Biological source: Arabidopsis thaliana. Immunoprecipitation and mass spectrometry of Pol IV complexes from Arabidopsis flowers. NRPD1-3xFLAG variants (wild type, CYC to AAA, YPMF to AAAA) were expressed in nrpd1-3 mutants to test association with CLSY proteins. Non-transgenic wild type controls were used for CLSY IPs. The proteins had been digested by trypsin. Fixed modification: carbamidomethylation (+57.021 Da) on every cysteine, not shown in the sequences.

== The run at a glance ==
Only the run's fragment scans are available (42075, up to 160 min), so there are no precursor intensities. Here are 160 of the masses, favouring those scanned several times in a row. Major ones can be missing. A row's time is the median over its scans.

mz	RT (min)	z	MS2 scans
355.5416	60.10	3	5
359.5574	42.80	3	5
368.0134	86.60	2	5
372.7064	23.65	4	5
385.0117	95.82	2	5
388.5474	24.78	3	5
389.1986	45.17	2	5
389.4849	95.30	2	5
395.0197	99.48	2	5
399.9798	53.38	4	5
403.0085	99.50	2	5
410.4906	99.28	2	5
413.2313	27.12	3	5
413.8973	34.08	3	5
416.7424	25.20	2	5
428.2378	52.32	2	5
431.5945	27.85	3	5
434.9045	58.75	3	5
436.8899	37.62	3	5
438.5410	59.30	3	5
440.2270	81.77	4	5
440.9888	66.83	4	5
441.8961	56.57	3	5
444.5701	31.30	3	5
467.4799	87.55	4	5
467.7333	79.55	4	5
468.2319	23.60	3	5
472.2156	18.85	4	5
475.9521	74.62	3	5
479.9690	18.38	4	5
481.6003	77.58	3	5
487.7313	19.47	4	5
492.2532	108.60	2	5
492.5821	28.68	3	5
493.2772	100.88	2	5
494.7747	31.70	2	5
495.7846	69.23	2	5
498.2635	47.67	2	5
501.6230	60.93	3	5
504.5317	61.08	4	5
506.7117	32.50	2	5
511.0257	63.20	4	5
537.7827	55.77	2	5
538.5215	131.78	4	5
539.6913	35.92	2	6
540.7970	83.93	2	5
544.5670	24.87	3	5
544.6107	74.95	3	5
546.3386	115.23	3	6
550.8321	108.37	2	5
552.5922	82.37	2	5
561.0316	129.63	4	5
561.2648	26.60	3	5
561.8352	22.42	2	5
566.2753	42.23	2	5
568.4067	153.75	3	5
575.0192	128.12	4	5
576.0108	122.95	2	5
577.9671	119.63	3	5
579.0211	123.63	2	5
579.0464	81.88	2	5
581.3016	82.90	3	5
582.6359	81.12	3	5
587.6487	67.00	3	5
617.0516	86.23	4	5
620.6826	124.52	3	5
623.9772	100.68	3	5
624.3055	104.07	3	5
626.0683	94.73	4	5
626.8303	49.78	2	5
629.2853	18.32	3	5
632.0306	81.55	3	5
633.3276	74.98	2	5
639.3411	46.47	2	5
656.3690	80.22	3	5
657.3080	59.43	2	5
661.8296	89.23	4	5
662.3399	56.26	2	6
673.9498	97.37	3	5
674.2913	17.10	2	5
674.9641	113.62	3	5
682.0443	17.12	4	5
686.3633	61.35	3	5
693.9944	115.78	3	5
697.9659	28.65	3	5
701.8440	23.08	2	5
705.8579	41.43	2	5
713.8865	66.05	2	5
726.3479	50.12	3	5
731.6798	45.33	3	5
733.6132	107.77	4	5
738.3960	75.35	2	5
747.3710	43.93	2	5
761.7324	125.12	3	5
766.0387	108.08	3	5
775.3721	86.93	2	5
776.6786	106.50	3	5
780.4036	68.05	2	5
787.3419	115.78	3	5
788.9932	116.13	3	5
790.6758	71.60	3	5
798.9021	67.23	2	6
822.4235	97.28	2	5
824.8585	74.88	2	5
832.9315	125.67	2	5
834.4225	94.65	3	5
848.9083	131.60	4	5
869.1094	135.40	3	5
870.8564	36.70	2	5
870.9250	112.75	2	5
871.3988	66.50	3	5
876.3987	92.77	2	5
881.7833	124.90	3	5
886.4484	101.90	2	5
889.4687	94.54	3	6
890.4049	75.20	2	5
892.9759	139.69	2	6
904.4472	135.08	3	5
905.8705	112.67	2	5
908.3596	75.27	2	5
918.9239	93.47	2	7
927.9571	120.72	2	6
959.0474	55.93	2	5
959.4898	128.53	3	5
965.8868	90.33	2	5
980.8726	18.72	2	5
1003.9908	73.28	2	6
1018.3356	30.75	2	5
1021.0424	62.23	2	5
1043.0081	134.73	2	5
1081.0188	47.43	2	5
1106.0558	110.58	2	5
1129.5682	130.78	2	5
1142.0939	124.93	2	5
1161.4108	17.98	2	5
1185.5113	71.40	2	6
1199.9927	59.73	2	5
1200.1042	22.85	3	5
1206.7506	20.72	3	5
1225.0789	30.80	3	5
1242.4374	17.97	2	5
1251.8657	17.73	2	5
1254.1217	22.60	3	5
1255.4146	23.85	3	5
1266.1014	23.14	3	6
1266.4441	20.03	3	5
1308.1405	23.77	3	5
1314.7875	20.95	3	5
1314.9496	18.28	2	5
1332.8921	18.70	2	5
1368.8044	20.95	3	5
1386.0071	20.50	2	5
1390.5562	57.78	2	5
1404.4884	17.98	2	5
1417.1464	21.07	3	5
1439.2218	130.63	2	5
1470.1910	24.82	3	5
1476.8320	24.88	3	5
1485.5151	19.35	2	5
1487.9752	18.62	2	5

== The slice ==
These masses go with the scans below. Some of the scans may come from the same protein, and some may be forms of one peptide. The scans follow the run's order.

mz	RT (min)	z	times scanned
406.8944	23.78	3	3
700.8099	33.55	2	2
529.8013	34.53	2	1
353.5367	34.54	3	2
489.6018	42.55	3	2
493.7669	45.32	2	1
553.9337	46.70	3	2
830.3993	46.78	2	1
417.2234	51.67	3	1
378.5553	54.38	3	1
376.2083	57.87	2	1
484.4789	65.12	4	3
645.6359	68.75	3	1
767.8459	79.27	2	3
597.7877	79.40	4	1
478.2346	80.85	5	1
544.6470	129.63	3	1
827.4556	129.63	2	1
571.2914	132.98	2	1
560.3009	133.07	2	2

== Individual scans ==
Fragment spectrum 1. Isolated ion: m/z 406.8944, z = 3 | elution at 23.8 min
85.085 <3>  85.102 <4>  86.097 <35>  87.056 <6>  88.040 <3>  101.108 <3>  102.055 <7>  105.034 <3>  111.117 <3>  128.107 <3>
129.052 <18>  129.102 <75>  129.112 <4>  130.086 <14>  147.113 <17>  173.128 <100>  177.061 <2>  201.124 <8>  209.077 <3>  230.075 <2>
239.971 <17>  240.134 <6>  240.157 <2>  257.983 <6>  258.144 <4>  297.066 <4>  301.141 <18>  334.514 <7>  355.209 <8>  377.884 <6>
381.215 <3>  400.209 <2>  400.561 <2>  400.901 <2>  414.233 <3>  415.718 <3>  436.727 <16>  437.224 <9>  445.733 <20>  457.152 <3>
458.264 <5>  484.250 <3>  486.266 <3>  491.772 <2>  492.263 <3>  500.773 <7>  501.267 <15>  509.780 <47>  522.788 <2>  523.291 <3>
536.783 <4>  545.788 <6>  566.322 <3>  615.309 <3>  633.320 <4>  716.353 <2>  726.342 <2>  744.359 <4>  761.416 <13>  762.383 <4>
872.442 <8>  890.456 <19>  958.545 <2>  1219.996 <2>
Candidate: SLKESERLEK
Confidence: very strong
Also possible: none
Protein: ATP synthase subunit d, mitochondrial (At3g52300, Q9FT52)
Fragment ions: 86.097 = Imm-L/I; 101.108 = Imm-K; 102.055 = Imm-E; 129.102 = y1-H2O; 129.112 = Imm-R; 130.086 = y1-NH3; 147.113 = y1; 173.128 = a2; 201.124 = b2; 258.144 = y2-H2O; 377.884 = y9³⁺; 381.215 = y6²⁺; 415.718 = b7²⁺; 436.727 = y7-H2O²⁺; 437.224 = y7-NH3²⁺; 445.733 = y7²⁺; 458.264 = b4; 486.266 = internal-SERL; 500.773 = y8-H2O²⁺; 501.267 = y8-NH3²⁺; 509.780 = y8²⁺; 536.783 = b9²⁺; 566.322 = y9²⁺; 761.416 = y6; 872.442 = y7-H2O; 890.456 = y7

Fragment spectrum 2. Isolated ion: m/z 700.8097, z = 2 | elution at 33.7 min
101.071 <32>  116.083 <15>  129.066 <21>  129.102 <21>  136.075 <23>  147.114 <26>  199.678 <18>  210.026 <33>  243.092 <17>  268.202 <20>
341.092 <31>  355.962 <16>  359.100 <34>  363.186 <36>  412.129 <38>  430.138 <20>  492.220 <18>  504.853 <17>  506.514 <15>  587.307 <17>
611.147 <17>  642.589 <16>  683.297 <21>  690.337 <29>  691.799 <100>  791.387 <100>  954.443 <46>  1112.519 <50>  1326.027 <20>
Candidate: QCSAYTANAASEK
Confidence: very strong
Also possible: none
Protein: LIMR family protein At5g01460 (At5g01460, Q9M028)
Fragment ions: 101.071 = a1; 129.102 = y1-H2O; 136.075 = Imm-Y; 147.114 = y1; 359.100 = b3-NH3; 363.186 = y3; 430.138 = b4-NH3; 690.337 = y7; 691.799 = precursor-H2O²⁺; 791.387 = y8; 954.443 = y9; 1112.519 = y11

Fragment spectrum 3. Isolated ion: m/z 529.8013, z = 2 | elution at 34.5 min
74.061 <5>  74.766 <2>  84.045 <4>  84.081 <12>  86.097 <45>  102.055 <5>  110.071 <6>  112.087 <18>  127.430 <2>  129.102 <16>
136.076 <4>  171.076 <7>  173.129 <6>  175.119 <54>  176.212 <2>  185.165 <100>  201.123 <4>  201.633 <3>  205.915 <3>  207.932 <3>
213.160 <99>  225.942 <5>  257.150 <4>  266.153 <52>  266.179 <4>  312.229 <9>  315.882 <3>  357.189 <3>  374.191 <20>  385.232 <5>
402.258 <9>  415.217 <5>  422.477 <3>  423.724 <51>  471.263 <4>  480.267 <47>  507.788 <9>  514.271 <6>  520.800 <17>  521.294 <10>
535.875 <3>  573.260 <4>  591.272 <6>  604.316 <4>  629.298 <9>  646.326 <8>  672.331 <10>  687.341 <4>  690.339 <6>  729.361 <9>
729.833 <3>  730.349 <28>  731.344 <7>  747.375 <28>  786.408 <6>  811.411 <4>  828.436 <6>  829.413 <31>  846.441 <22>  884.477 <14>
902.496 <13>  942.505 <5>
Candidate: VLVTDEARR
Confidence: very strong
Also possible: none
Protein: ATP synthase subunit d, mitochondrial (At3g52300, Q9FT52)
Fragment ions: 74.061 = Imm-T; 84.045 = Imm-E-H2O; 86.097 = Imm-L/I; 102.055 = Imm-E; 112.087 = Imm-R-NH3; 173.129 = internal-VT-CO; 175.119 = y1; 185.165 = a2; 201.123 = internal-VT; 213.160 = b2; 257.150 = y4-H2O²⁺; 266.153 = y4²⁺; 312.229 = b3; 357.189 = internal-EAR; 374.191 = y6²⁺; 385.232 = y3-NH3; 402.258 = y3; 423.724 = y7²⁺; 471.263 = y8-H2O²⁺; 480.267 = y8²⁺; 514.271 = y4-NH3; 520.800 = precursor-H2O²⁺; 629.298 = y5-NH3; 646.326 = y5; 729.361 = y6-H2O; 730.349 = y6-NH3; 747.375 = y6; 828.436 = y7-H2O; 829.413 = y7-NH3; 846.441 = y7; 884.477 = b8; 942.505 = y8-NH3

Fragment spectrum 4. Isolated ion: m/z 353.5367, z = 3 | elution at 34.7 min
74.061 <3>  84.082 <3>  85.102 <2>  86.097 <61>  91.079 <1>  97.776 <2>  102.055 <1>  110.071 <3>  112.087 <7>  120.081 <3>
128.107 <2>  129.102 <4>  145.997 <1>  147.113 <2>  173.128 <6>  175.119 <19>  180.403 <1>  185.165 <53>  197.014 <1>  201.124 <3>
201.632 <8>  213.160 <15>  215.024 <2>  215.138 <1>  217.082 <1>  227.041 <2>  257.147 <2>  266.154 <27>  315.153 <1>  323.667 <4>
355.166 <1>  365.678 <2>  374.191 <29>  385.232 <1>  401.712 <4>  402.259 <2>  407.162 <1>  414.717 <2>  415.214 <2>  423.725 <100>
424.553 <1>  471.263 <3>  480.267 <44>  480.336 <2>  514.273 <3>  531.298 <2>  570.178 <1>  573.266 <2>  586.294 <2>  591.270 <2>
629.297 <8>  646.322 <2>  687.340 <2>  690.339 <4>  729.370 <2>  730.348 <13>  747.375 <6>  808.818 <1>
The same neutral mass as scan 3, in a different charge state and at about the same time. Recurring here: scan 3's y1, y3, y4²⁺, y5, y6, y6²⁺, y7²⁺ and y8²⁺.
Candidate: VLVTDEARR
Confidence: very strong
Also possible: none
Protein: ATP synthase subunit d, mitochondrial (At3g52300, Q9FT52)
Fragment ions: 74.061 = Imm-T; 86.097 = Imm-L/I; 102.055 = Imm-E; 112.087 = Imm-R-NH3; 173.128 = internal-VT-CO; 175.119 = y1; 185.165 = a2; 201.124 = internal-VT; 201.632 = y3²⁺; 213.160 = b2; 217.082 = internal-TD; 257.147 = y4-H2O²⁺; 266.154 = y4²⁺; 315.153 = y5-NH3²⁺; 323.667 = y5²⁺; 365.678 = y6-NH3²⁺; 374.191 = y6²⁺; 385.232 = y3-NH3; 402.259 = y3; 414.717 = y7-H2O²⁺; 415.214 = y7-NH3²⁺; 423.725 = y7²⁺; 471.263 = y8-H2O²⁺; 480.267 = y8²⁺; 514.273 = y4-NH3; 531.298 = y4; 629.297 = y5-NH3; 646.322 = y5; 729.370 = y6-H2O; 730.348 = y6-NH3; 747.375 = y6

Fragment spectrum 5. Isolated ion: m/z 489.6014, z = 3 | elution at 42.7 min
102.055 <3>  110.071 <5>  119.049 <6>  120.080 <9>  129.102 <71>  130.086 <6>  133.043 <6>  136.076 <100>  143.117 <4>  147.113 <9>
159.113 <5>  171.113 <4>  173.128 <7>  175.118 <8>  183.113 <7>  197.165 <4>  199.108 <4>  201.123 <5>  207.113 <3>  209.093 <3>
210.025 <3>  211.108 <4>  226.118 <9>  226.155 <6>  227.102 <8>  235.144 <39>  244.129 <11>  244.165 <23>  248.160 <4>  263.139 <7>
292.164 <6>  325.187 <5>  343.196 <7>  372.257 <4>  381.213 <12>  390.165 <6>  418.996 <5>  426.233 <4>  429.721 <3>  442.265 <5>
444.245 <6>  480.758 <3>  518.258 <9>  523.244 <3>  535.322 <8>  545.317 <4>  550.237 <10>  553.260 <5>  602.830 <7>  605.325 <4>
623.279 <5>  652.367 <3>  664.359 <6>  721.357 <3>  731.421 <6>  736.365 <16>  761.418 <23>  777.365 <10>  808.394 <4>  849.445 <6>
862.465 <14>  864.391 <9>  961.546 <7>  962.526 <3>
Candidate: YVDKVTPEYKPK
Confidence: very strong
Also possible: none
Protein: ATP synthase subunit d, mitochondrial (At3g52300, Q9FT52)
Fragment ions: 102.055 = Imm-E; 129.102 = y1-H2O; 130.086 = y1-NH3; 136.076 = Imm-Y; 147.113 = y1; 171.113 = internal-TP-CO; 173.128 = internal-VT-CO; 183.113 = internal-VT-H2O; 199.108 = internal-TP; 201.123 = internal-VT; 209.093 = internal-PE-H2O; 226.155 = y2-H2O; 227.102 = internal-PE; 235.144 = a2; 244.129 = internal-DK; 244.165 = y2; 263.139 = b2; 292.164 = internal-YK; 343.196 = internal-VDK; 372.257 = y3; 381.213 = y6²⁺; 390.165 = internal-PEY; 442.265 = internal-VDKV; 444.245 = internal-DKVT; 518.258 = internal-PEYK; 535.322 = y4; 545.317 = y9²⁺; 602.830 = y10²⁺; 605.325 = b5; 652.367 = y11²⁺; 664.359 = y5; 761.418 = y6; 862.465 = y7; 961.546 = y8

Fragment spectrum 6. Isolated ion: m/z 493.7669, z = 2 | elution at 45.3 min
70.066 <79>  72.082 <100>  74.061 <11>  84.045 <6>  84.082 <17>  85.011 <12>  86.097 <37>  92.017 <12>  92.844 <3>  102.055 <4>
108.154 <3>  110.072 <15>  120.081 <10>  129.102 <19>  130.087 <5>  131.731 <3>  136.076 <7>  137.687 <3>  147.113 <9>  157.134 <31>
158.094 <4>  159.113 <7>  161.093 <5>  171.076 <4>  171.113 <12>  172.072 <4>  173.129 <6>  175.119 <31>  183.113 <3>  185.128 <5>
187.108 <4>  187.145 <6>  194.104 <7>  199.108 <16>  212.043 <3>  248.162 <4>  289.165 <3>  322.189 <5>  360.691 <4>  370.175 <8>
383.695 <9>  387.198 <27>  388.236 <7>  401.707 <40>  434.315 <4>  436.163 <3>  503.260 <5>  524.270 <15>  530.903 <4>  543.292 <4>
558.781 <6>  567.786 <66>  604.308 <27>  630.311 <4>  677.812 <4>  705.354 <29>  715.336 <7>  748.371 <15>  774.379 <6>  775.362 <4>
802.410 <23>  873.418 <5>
Candidate: ALPTTDVNR
Confidence: very strong
Also possible: none
Protein: At5g42000 (ATORM2, Q9FHY3)
Fragment ions: 70.066 = Imm-P; 72.082 = Imm-V; 74.061 = Imm-T; 86.097 = Imm-L/I; 157.134 = a2; 158.094 = y1-NH3; 171.113 = internal-PT-CO; 175.119 = y1; 185.128 = b2; 199.108 = internal-PT; 289.165 = y2; 388.236 = y3; 401.707 = y7²⁺; 503.260 = y4; 604.308 = y5; 705.354 = y6; 802.410 = y7

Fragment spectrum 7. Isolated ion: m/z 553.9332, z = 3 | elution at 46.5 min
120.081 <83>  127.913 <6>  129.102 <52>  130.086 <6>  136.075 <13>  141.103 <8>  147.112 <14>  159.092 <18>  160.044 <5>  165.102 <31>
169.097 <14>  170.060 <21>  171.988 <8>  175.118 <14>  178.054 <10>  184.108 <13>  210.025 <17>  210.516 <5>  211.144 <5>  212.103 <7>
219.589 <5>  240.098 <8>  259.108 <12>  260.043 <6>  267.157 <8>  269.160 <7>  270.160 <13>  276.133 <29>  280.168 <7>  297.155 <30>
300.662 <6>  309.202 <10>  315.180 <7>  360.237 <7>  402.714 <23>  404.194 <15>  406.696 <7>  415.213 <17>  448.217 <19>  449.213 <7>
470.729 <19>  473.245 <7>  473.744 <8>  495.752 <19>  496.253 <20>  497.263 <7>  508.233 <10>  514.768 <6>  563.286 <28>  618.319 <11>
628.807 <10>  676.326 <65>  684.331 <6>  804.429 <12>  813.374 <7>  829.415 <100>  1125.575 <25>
Candidate: FQQMPAQPNEEKGR
Confidence: very strong
Also possible: none
Protein: Tobamovirus multiplication protein 2A (TOM2A, Q9C5W7)
Fragment ions: 120.081 = Imm-F; 141.103 = internal-PA-CO; 169.097 = internal-PA; 175.118 = y1; 184.108 = internal-PN-CO; 212.103 = internal-PN; 259.108 = b2-NH3; 276.133 = b2; 297.155 = internal-PAQ; 300.662 = y5-H2O²⁺; 360.237 = y3; 404.194 = b3; 406.696 = y7-NH3²⁺; 415.213 = y7²⁺; 470.729 = y8-NH3²⁺; 514.768 = y9²⁺; 563.286 = y10²⁺; 618.319 = y5; 628.807 = y11²⁺; 684.331 = y12-NH3²⁺; 813.374 = b7-H2O; 829.415 = y7; 1125.575 = y10

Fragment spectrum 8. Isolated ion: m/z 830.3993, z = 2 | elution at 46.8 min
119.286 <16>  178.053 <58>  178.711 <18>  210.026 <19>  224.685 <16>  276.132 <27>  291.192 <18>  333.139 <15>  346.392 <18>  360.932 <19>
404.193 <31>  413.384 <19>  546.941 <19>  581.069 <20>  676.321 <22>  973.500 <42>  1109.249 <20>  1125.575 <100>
The same neutral mass as scan 7, in a different charge state and at about the same time. Shared peaks include scan 7's b2, b3 and y10.
Candidate: FQQMPAQPNEEKGR
Confidence: weak
Also possible: none
Protein: Tobamovirus multiplication protein 2A (TOM2A, Q9C5W7), if the peptide is right
Fragment ions: 276.132 = b2; 404.193 = b3; 1125.575 = y10

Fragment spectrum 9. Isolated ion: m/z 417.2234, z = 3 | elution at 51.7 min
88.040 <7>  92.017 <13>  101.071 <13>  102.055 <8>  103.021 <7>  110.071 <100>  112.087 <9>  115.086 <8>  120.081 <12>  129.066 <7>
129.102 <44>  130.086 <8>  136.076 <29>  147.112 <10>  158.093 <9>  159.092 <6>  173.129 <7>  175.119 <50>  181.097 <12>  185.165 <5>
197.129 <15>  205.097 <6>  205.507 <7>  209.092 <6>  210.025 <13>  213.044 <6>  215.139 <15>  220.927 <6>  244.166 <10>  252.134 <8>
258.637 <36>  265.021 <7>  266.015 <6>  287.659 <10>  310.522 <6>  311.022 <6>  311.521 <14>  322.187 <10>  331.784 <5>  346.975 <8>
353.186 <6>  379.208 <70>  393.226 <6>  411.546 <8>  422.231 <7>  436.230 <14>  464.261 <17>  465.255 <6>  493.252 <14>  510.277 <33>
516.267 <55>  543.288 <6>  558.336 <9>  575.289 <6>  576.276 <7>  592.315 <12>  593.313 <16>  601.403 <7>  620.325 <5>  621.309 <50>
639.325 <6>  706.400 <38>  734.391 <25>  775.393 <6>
Candidate: [Gln->pyro-Glu]-QPARGQIHGFR
Confidence: very strong
Also possible: none
Protein: Phospholipase D alpha 1 (PLDALPHA1, Q38882) (or a close relative)
Fragment ions: 101.071 = Imm-Q; 110.071 = Imm-H; 112.087 = Imm-R-NH3; 120.081 = Imm-F; 158.093 = y1-NH3; 175.119 = y1; 181.097 = a2; 205.097 = internal-GF; 209.092 = b2; 252.134 = a3; 258.637 = y4²⁺; 322.187 = y2; 379.208 = y3; 411.546 = precursor-NH3³⁺; 436.230 = b4; 465.255 = a5; 493.252 = b5; 510.277 = internal-PARGQ; 516.267 = y4; 593.313 = a6; 621.309 = b6; 706.400 = a7; 734.391 = b7

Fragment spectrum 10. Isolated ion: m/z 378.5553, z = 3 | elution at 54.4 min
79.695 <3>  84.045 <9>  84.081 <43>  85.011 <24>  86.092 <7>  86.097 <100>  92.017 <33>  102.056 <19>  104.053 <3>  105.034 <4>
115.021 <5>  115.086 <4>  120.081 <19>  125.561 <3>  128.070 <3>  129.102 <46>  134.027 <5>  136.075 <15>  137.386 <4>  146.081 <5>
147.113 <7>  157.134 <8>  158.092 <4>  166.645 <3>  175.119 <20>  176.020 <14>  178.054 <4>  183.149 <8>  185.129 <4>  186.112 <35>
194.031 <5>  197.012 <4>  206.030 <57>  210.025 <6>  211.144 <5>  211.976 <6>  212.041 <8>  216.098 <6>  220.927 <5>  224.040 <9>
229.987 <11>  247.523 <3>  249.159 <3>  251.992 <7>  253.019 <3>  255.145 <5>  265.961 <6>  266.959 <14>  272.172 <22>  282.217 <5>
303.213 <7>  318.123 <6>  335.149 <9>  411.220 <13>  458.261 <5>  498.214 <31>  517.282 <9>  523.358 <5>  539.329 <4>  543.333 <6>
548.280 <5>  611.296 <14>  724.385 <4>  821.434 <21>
Candidate: LAKPLIYCR
Confidence: very strong
Also possible: none
Protein: Amine oxidase [copper-containing] zeta, peroxisomal (CuAOzeta, Q8L866)
Fragment ions: 84.081 = Imm-K-NH3; 86.097 = Imm-L/I; 136.075 = Imm-Y; 157.134 = a2; 158.092 = y1-NH3; 175.119 = y1; 185.129 = b2; 318.123 = y2-NH3; 335.149 = y2; 411.220 = y6²⁺; 498.214 = y3; 523.358 = b5; 611.296 = y4; 724.385 = y5; 821.434 = y6

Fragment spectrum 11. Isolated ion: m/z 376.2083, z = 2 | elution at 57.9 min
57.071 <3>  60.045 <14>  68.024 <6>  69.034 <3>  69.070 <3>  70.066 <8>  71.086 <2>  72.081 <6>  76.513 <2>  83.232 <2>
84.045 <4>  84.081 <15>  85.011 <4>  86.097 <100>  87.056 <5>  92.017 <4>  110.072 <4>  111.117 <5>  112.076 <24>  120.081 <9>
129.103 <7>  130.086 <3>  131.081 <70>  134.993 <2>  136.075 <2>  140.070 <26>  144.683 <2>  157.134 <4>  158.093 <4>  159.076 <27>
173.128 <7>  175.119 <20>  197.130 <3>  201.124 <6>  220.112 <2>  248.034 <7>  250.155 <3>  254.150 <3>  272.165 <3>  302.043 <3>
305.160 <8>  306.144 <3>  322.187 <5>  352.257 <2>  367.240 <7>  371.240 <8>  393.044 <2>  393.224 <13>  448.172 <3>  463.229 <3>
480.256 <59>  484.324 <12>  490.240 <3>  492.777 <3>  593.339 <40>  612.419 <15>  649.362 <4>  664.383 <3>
Candidate: SALSAFR
Confidence: very strong
Also possible: none
Protein: Expressed protein (At2g36410, Q9SJR4)
Fragment ions: 60.045 = a1; 86.097 = Imm-L/I; 120.081 = Imm-F; 131.081 = a2; 158.093 = y1-NH3; 159.076 = b2; 173.128 = internal-LS-CO; 175.119 = y1; 201.124 = internal-LS; 254.150 = b3-H2O; 305.160 = y2-NH3; 306.144 = internal-SAF; 322.187 = y2; 393.224 = y3; 463.229 = y4-NH3; 480.256 = y4; 593.339 = y5; 664.383 = y6

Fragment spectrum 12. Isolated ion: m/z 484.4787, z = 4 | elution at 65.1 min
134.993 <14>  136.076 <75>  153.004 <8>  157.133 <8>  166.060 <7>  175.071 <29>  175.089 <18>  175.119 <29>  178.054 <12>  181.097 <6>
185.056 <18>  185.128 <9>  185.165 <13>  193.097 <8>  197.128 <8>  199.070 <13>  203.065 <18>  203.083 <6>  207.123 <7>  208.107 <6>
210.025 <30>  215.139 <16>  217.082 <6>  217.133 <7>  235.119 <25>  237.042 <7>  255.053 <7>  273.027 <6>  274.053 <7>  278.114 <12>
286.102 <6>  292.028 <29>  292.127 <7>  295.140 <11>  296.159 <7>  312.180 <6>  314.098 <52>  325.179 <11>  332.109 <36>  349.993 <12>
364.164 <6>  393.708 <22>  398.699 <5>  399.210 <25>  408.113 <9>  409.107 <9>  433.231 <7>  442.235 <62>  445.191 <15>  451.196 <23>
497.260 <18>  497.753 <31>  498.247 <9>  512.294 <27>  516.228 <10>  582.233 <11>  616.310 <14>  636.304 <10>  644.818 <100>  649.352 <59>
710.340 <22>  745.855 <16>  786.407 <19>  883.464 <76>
Candidate: DSEIAMGGYQPHHLSHR
Confidence: very strong
Also possible: none
Protein: Phospholipase D alpha 1 (PLDALPHA1, Q38882)
Fragment ions: 136.076 = Imm-Y; 157.133 = internal-IA-CO; 175.071 = a2; 175.089 = internal-AM-CO; 175.119 = y1; 185.056 = b2-H2O; 185.128 = internal-IA; 199.070 = internal-SE-H2O; 203.065 = b2; 203.083 = internal-AM; 207.123 = internal-PH-CO; 217.082 = internal-SE; 235.119 = internal-PH; 278.114 = internal-GGY; 292.127 = internal-YQ; 312.180 = y2; 314.098 = b3-H2O; 325.179 = y5²⁺; 332.109 = b3; 393.708 = y6²⁺; 399.210 = y3; 433.231 = y7-H2O²⁺; 442.235 = y7²⁺; 445.191 = b4; 497.260 = y8-H2O²⁺; 497.753 = y8-NH3²⁺; 512.294 = y4; 516.228 = b5; 616.310 = y10²⁺; 636.304 = y11-NH3²⁺; 644.818 = y11²⁺; 649.352 = y5; 710.340 = y12²⁺; 745.855 = y13²⁺; 786.407 = y6; 883.464 = y7

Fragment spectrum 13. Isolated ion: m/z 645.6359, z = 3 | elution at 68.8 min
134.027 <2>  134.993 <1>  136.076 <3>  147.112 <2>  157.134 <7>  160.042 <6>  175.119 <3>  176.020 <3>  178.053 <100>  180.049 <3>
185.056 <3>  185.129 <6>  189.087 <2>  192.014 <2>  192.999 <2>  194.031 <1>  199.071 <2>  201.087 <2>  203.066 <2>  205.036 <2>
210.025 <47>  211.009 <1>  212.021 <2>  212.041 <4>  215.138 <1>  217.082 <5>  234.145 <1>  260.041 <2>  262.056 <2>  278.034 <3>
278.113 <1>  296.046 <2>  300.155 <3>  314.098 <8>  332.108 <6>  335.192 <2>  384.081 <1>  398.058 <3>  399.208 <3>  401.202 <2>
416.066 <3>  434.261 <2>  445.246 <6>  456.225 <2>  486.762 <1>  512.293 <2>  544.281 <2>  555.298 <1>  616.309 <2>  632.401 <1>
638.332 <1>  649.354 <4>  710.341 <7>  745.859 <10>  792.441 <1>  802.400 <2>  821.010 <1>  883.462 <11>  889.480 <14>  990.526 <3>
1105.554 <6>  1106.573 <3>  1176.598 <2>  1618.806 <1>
Same neutral mass as scan 12, at another charge, but 4 min later. Shared peaks include scan 12's y1, y3, y4, y5, y7, y10²⁺, y12²⁺ and y13²⁺.
Candidate: DSEIAMGGYQPHHLSHR
Confidence: very strong
Also possible: none
Protein: Phospholipase D alpha 1 (PLDALPHA1, Q38882)
Fragment ions: 136.076 = Imm-Y; 175.119 = y1; 185.056 = b2-H2O; 203.066 = b2; 314.098 = b3-H2O; 332.108 = b3; 399.208 = y3; 512.293 = y4; 616.309 = y10²⁺; 649.354 = y5; 710.341 = y12²⁺; 745.859 = y13²⁺; 802.400 = y14²⁺; 883.462 = y7

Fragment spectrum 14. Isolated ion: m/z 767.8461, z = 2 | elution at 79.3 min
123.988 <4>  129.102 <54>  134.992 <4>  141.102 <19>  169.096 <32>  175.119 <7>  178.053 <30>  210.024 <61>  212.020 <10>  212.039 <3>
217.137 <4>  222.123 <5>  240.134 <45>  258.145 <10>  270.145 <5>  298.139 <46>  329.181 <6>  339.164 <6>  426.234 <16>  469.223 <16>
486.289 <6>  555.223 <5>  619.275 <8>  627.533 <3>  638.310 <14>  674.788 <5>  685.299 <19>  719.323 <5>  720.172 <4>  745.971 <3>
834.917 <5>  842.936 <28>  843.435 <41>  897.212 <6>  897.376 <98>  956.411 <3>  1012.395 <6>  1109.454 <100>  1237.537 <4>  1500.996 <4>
Candidate: PAEKPDPDTDYMR
Confidence: very strong
Also possible: none
Protein: Phospholipase D alpha 1 (PLDALPHA1, Q38882)
Fragment ions: 141.102 = a2; 169.096 = b2; 175.119 = y1; 240.134 = internal-EK-H2O; 258.145 = internal-EK; 270.145 = a3; 298.139 = b3; 329.181 = internal-AEK; 426.234 = b4; 469.223 = y3; 555.223 = y9²⁺; 619.275 = y10²⁺; 638.310 = b6; 674.788 = y11-H2O²⁺; 685.299 = y5; 719.323 = y12²⁺; 897.376 = y7; 1012.395 = y8; 1109.454 = y9; 1237.537 = y10

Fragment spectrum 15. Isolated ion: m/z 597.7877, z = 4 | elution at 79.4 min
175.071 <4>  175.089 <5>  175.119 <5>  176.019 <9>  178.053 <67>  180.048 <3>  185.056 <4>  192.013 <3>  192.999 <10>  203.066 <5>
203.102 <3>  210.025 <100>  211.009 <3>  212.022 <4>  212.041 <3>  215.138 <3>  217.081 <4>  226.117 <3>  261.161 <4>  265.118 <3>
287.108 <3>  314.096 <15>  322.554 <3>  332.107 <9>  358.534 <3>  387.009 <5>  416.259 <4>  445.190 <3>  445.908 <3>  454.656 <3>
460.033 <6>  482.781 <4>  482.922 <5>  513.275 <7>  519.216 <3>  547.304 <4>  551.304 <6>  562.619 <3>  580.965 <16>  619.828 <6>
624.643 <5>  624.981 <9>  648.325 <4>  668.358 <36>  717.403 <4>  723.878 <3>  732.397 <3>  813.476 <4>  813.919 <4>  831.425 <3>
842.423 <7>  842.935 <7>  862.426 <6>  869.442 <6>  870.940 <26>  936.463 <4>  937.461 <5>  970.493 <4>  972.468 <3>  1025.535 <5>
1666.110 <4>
Candidate: DSEIAMGGYQPHHLSHRQPAR via the M+1 peak
Confidence: weak
Also possible: none
Protein: Phospholipase D alpha 1 (PLDALPHA1, Q38882), if the peptide is right
Fragment ions: 175.071 = a2; 175.119 = y1; 185.056 = b2-H2O; 203.066 = b2; 314.096 = b3-H2O; 332.107 = b3; 445.190 = b4; 445.908 = y11³⁺; 482.781 = y8²⁺; 551.304 = y9²⁺; 580.965 = y15³⁺; 619.828 = y10²⁺; 624.643 = y16³⁺; 624.981 = y16³⁺ 13C; 648.325 = y17³⁺; 668.358 = y11²⁺; 723.878 = y12-NH3²⁺; 732.397 = y12²⁺; 813.919 = y13²⁺; 842.423 = y14²⁺; 862.426 = y15-NH3²⁺; 870.940 = y15²⁺; 936.463 = y16²⁺

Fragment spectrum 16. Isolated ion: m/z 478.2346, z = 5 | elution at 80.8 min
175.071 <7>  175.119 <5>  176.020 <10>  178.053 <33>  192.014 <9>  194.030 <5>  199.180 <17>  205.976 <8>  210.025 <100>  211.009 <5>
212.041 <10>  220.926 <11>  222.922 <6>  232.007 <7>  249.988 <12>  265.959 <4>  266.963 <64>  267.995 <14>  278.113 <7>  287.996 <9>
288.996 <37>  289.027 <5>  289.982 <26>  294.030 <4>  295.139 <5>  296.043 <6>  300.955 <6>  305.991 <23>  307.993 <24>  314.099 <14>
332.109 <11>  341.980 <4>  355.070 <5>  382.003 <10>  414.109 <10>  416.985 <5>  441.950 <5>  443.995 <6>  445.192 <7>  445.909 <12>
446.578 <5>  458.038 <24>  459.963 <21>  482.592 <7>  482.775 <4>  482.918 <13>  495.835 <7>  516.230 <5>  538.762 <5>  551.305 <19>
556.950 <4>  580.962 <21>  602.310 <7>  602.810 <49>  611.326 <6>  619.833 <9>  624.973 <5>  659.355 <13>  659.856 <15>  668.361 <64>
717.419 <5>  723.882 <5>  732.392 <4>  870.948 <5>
Against scan 12, the neutral mass is about 452.25 Da heavier. Shared peaks include that scan's b3, b4, b5 and y1. Moved by the same mass, divided by the ion's charge: that scan's y5²⁺ to 551.305 (y9²⁺ here), y6²⁺ to 619.833 (y10²⁺ here), y7²⁺ to 668.361 (y11²⁺ here), y11²⁺ to 870.948 (y15²⁺ here).
Candidate: DSEIAMGGYQPHHLSHRQPAR
Confidence: very strong
Also possible: none
Protein: Phospholipase D alpha 1 (PLDALPHA1, Q38882)
Fragment ions: 175.071 = a2; 175.119 = y1; 278.113 = internal-GGY; 314.099 = b3-H2O; 332.109 = b3; 445.192 = b4; 445.909 = y11³⁺; 482.775 = y8²⁺; 516.230 = b5; 551.305 = y9²⁺; 580.962 = y15³⁺; 611.326 = y10-NH3²⁺; 619.833 = y10²⁺; 659.355 = y11-H2O²⁺; 659.856 = y11-H2O²⁺ 13C; 668.361 = y11²⁺; 723.882 = y12-NH3²⁺; 732.392 = y12²⁺; 870.948 = y15²⁺

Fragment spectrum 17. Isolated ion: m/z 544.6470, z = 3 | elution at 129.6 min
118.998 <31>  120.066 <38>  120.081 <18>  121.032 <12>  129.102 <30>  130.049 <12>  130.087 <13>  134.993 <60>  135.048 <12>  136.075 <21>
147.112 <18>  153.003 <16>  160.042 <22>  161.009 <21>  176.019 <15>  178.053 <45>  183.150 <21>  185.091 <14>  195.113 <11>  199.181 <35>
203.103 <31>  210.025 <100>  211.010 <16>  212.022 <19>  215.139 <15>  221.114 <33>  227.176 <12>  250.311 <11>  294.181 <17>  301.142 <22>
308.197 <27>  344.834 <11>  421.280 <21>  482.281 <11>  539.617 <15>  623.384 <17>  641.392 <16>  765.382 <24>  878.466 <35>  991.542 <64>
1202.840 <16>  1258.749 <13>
Candidate: ILGTKSDYLPPILTT
Confidence: strong
Also possible: none
Protein: Phospholipase D alpha 1 (PLDALPHA1, Q38882)
Fragment ions: 120.066 = y1; 136.075 = Imm-Y; 199.181 = a2; 203.103 = y2-H2O; 221.114 = y2; 227.176 = b2; 308.197 = internal-LPP; 421.280 = internal-LPPI; 623.384 = y6-H2O; 641.392 = y6; 878.466 = b8; 991.542 = b9

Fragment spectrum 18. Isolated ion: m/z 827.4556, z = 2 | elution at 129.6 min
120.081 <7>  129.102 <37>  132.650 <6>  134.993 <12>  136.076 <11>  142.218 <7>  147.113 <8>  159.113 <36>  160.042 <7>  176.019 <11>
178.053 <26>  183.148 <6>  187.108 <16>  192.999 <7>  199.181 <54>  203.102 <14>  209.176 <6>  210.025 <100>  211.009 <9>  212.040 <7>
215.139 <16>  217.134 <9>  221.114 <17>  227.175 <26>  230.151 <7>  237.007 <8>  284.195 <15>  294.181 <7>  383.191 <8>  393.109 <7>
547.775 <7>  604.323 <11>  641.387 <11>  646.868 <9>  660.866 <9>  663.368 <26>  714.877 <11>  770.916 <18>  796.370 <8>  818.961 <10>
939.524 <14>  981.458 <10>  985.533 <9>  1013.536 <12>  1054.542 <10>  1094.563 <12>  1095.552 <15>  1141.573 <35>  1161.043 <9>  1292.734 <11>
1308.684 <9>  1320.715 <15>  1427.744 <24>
Relative to scan 17, this peptide measures about 21.98 Da heavier. Recurring here: that scan's b2, y2 and y6. Moved by the same mass: scan 17's b9 to 1013.536.
Candidate: ILGTKSDYLPPILTT and a sodium ion in place of a proton (+21.982 Da), position not fixed by the fragments
Confidence: strong
Also possible: none
Protein: Phospholipase D alpha 1 (PLDALPHA1, Q38882)
Fragment ions: 136.076 = Imm-Y; 199.181 = a2; 203.102 = y2-H2O; 221.114 = y2; 227.175 = b2; 284.195 = b3; 604.323 = b11²⁺; 641.387 = y6; 660.866 = b12²⁺; 770.916 = y14²⁺; 985.533 = a9; 1013.536 = b9; 1054.542 = y9; 1141.573 = y10; 1320.715 = b12; 1427.744 = y13

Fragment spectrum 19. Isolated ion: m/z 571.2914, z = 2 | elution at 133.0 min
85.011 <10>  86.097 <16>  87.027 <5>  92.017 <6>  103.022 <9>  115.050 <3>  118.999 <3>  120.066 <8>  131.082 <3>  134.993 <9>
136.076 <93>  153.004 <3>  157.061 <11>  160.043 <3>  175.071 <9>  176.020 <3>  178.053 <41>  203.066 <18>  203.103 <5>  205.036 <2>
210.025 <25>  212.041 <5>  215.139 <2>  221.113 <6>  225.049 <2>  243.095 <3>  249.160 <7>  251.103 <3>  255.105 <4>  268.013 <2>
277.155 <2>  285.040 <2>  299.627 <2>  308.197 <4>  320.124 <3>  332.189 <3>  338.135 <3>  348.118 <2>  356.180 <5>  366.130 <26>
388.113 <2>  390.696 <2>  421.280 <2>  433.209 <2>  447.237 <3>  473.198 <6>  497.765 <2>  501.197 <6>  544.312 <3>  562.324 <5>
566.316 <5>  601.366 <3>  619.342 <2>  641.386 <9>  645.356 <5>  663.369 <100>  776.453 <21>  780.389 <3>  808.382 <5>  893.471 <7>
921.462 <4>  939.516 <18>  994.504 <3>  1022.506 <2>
Candidate: unidentified

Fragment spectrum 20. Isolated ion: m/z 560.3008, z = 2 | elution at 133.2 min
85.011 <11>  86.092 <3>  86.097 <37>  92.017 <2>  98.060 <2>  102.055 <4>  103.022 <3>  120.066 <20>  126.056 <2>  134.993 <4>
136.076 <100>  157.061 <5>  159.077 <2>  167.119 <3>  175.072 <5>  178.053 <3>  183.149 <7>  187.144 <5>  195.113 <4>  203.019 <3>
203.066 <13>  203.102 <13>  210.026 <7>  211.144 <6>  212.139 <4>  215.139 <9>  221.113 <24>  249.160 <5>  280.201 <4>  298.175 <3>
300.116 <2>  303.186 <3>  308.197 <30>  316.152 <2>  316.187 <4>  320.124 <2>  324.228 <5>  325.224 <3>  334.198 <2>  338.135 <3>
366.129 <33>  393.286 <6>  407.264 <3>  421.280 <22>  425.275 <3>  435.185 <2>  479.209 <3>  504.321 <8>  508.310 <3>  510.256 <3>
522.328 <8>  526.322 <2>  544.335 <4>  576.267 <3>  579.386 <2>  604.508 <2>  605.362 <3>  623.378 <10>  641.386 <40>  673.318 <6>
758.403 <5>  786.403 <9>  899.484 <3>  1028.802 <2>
Against scan 17, this peptide measures about 512.33 Da lighter. Recurring here: that scan's y1, y2 and y6. Shifted by that mass: that scan's b8 to 366.129 (b3 here), b9 to 479.209 (b4 here).
Candidate: SDYLPPILTT
Confidence: very strong
Also possible: none
Protein: Phospholipase D alpha 1 (PLDALPHA1, Q38882)
Fragment ions: 86.097 = Imm-L/I; 102.055 = y1-H2O; 120.066 = y1; 136.076 = Imm-Y; 167.119 = internal-PP-CO; 175.072 = a2; 183.149 = internal-LP-CO; 187.144 = internal-LT-CO; 195.113 = internal-PP; 203.066 = b2; 203.102 = y2-H2O; 211.144 = internal-LP; 215.139 = internal-LT; 221.113 = y2; 308.197 = internal-LPP; 316.187 = y3-H2O; 324.228 = internal-PIL; 334.198 = y3; 338.135 = a3; 366.129 = b3; 421.280 = internal-LPPI; 425.275 = internal-PILT; 479.209 = b4; 522.328 = internal-PPILT; 526.322 = y5-H2O; 544.335 = y5; 576.267 = b5; 623.378 = y6-H2O; 641.386 = y6; 673.318 = b6; 758.403 = a7; 786.403 = b7; 899.484 = b8

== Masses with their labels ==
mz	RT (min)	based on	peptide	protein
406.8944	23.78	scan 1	SLKESERLEK	At3g52300
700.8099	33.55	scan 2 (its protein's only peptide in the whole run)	QCSAYTANAASEK	At5g01460 (rests on one peptide)
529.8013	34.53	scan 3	VLVTDEARR	At3g52300
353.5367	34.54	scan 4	VLVTDEARR	At3g52300
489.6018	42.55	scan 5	YVDKVTPEYKPK	At3g52300
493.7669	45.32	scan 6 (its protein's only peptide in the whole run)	ALPTTDVNR	ATORM2 (rests on one peptide)
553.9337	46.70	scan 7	FQQMPAQPNEEKGR	TOM2A
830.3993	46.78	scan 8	FQQMPAQPNEEKGR (uncertain)	TOM2A, if the peptide is right
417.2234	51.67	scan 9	[Gln->pyro-Glu]-QPARGQIHGFR	PLDALPHA1 (or a close relative)
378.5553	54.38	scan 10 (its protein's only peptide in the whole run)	LAKPLIYCR	CuAOzeta (rests on one peptide)
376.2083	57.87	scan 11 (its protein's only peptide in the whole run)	SALSAFR	Expressed protein (Q9SJR4) (rests on one peptide)
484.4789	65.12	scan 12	DSEIAMGGYQPHHLSHR	PLDALPHA1
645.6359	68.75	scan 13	DSEIAMGGYQPHHLSHR	PLDALPHA1
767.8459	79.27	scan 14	PAEKPDPDTDYMR	PLDALPHA1
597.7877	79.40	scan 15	DSEIAMGGYQPHHLSHRQPAR via the M+1 peak (uncertain)	PLDALPHA1, if the peptide is right
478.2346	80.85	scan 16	DSEIAMGGYQPHHLSHRQPAR	PLDALPHA1
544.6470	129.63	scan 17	ILGTKSDYLPPILTT	PLDALPHA1
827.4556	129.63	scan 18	ILGTKSDYLPPILTT, carrying a sodium ion in place of a proton (+21.982 Da) at an undetermined site	PLDALPHA1
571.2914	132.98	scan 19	unknown	-
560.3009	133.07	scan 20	SDYLPPILTT	PLDALPHA1

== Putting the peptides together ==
- Scans 1, 3, 4 and 5: 3 peptides of ATP synthase subunit d, mitochondrial (At3g52300, Q9FT52). These scans cover residues 27-35, 91-102 and 117-126 of its 168 residues.
- Scans 9, 12, 13, 14, 16, 17, 18 and 20: 6 peptides of Phospholipase D alpha 1 (PLDALPHA1, Q38882). These scans cover residues 637-649, 689-716 and 796-810 of its 810 residues. 1 of the peptides could also come from a close relative. Scan 15 may belong here too.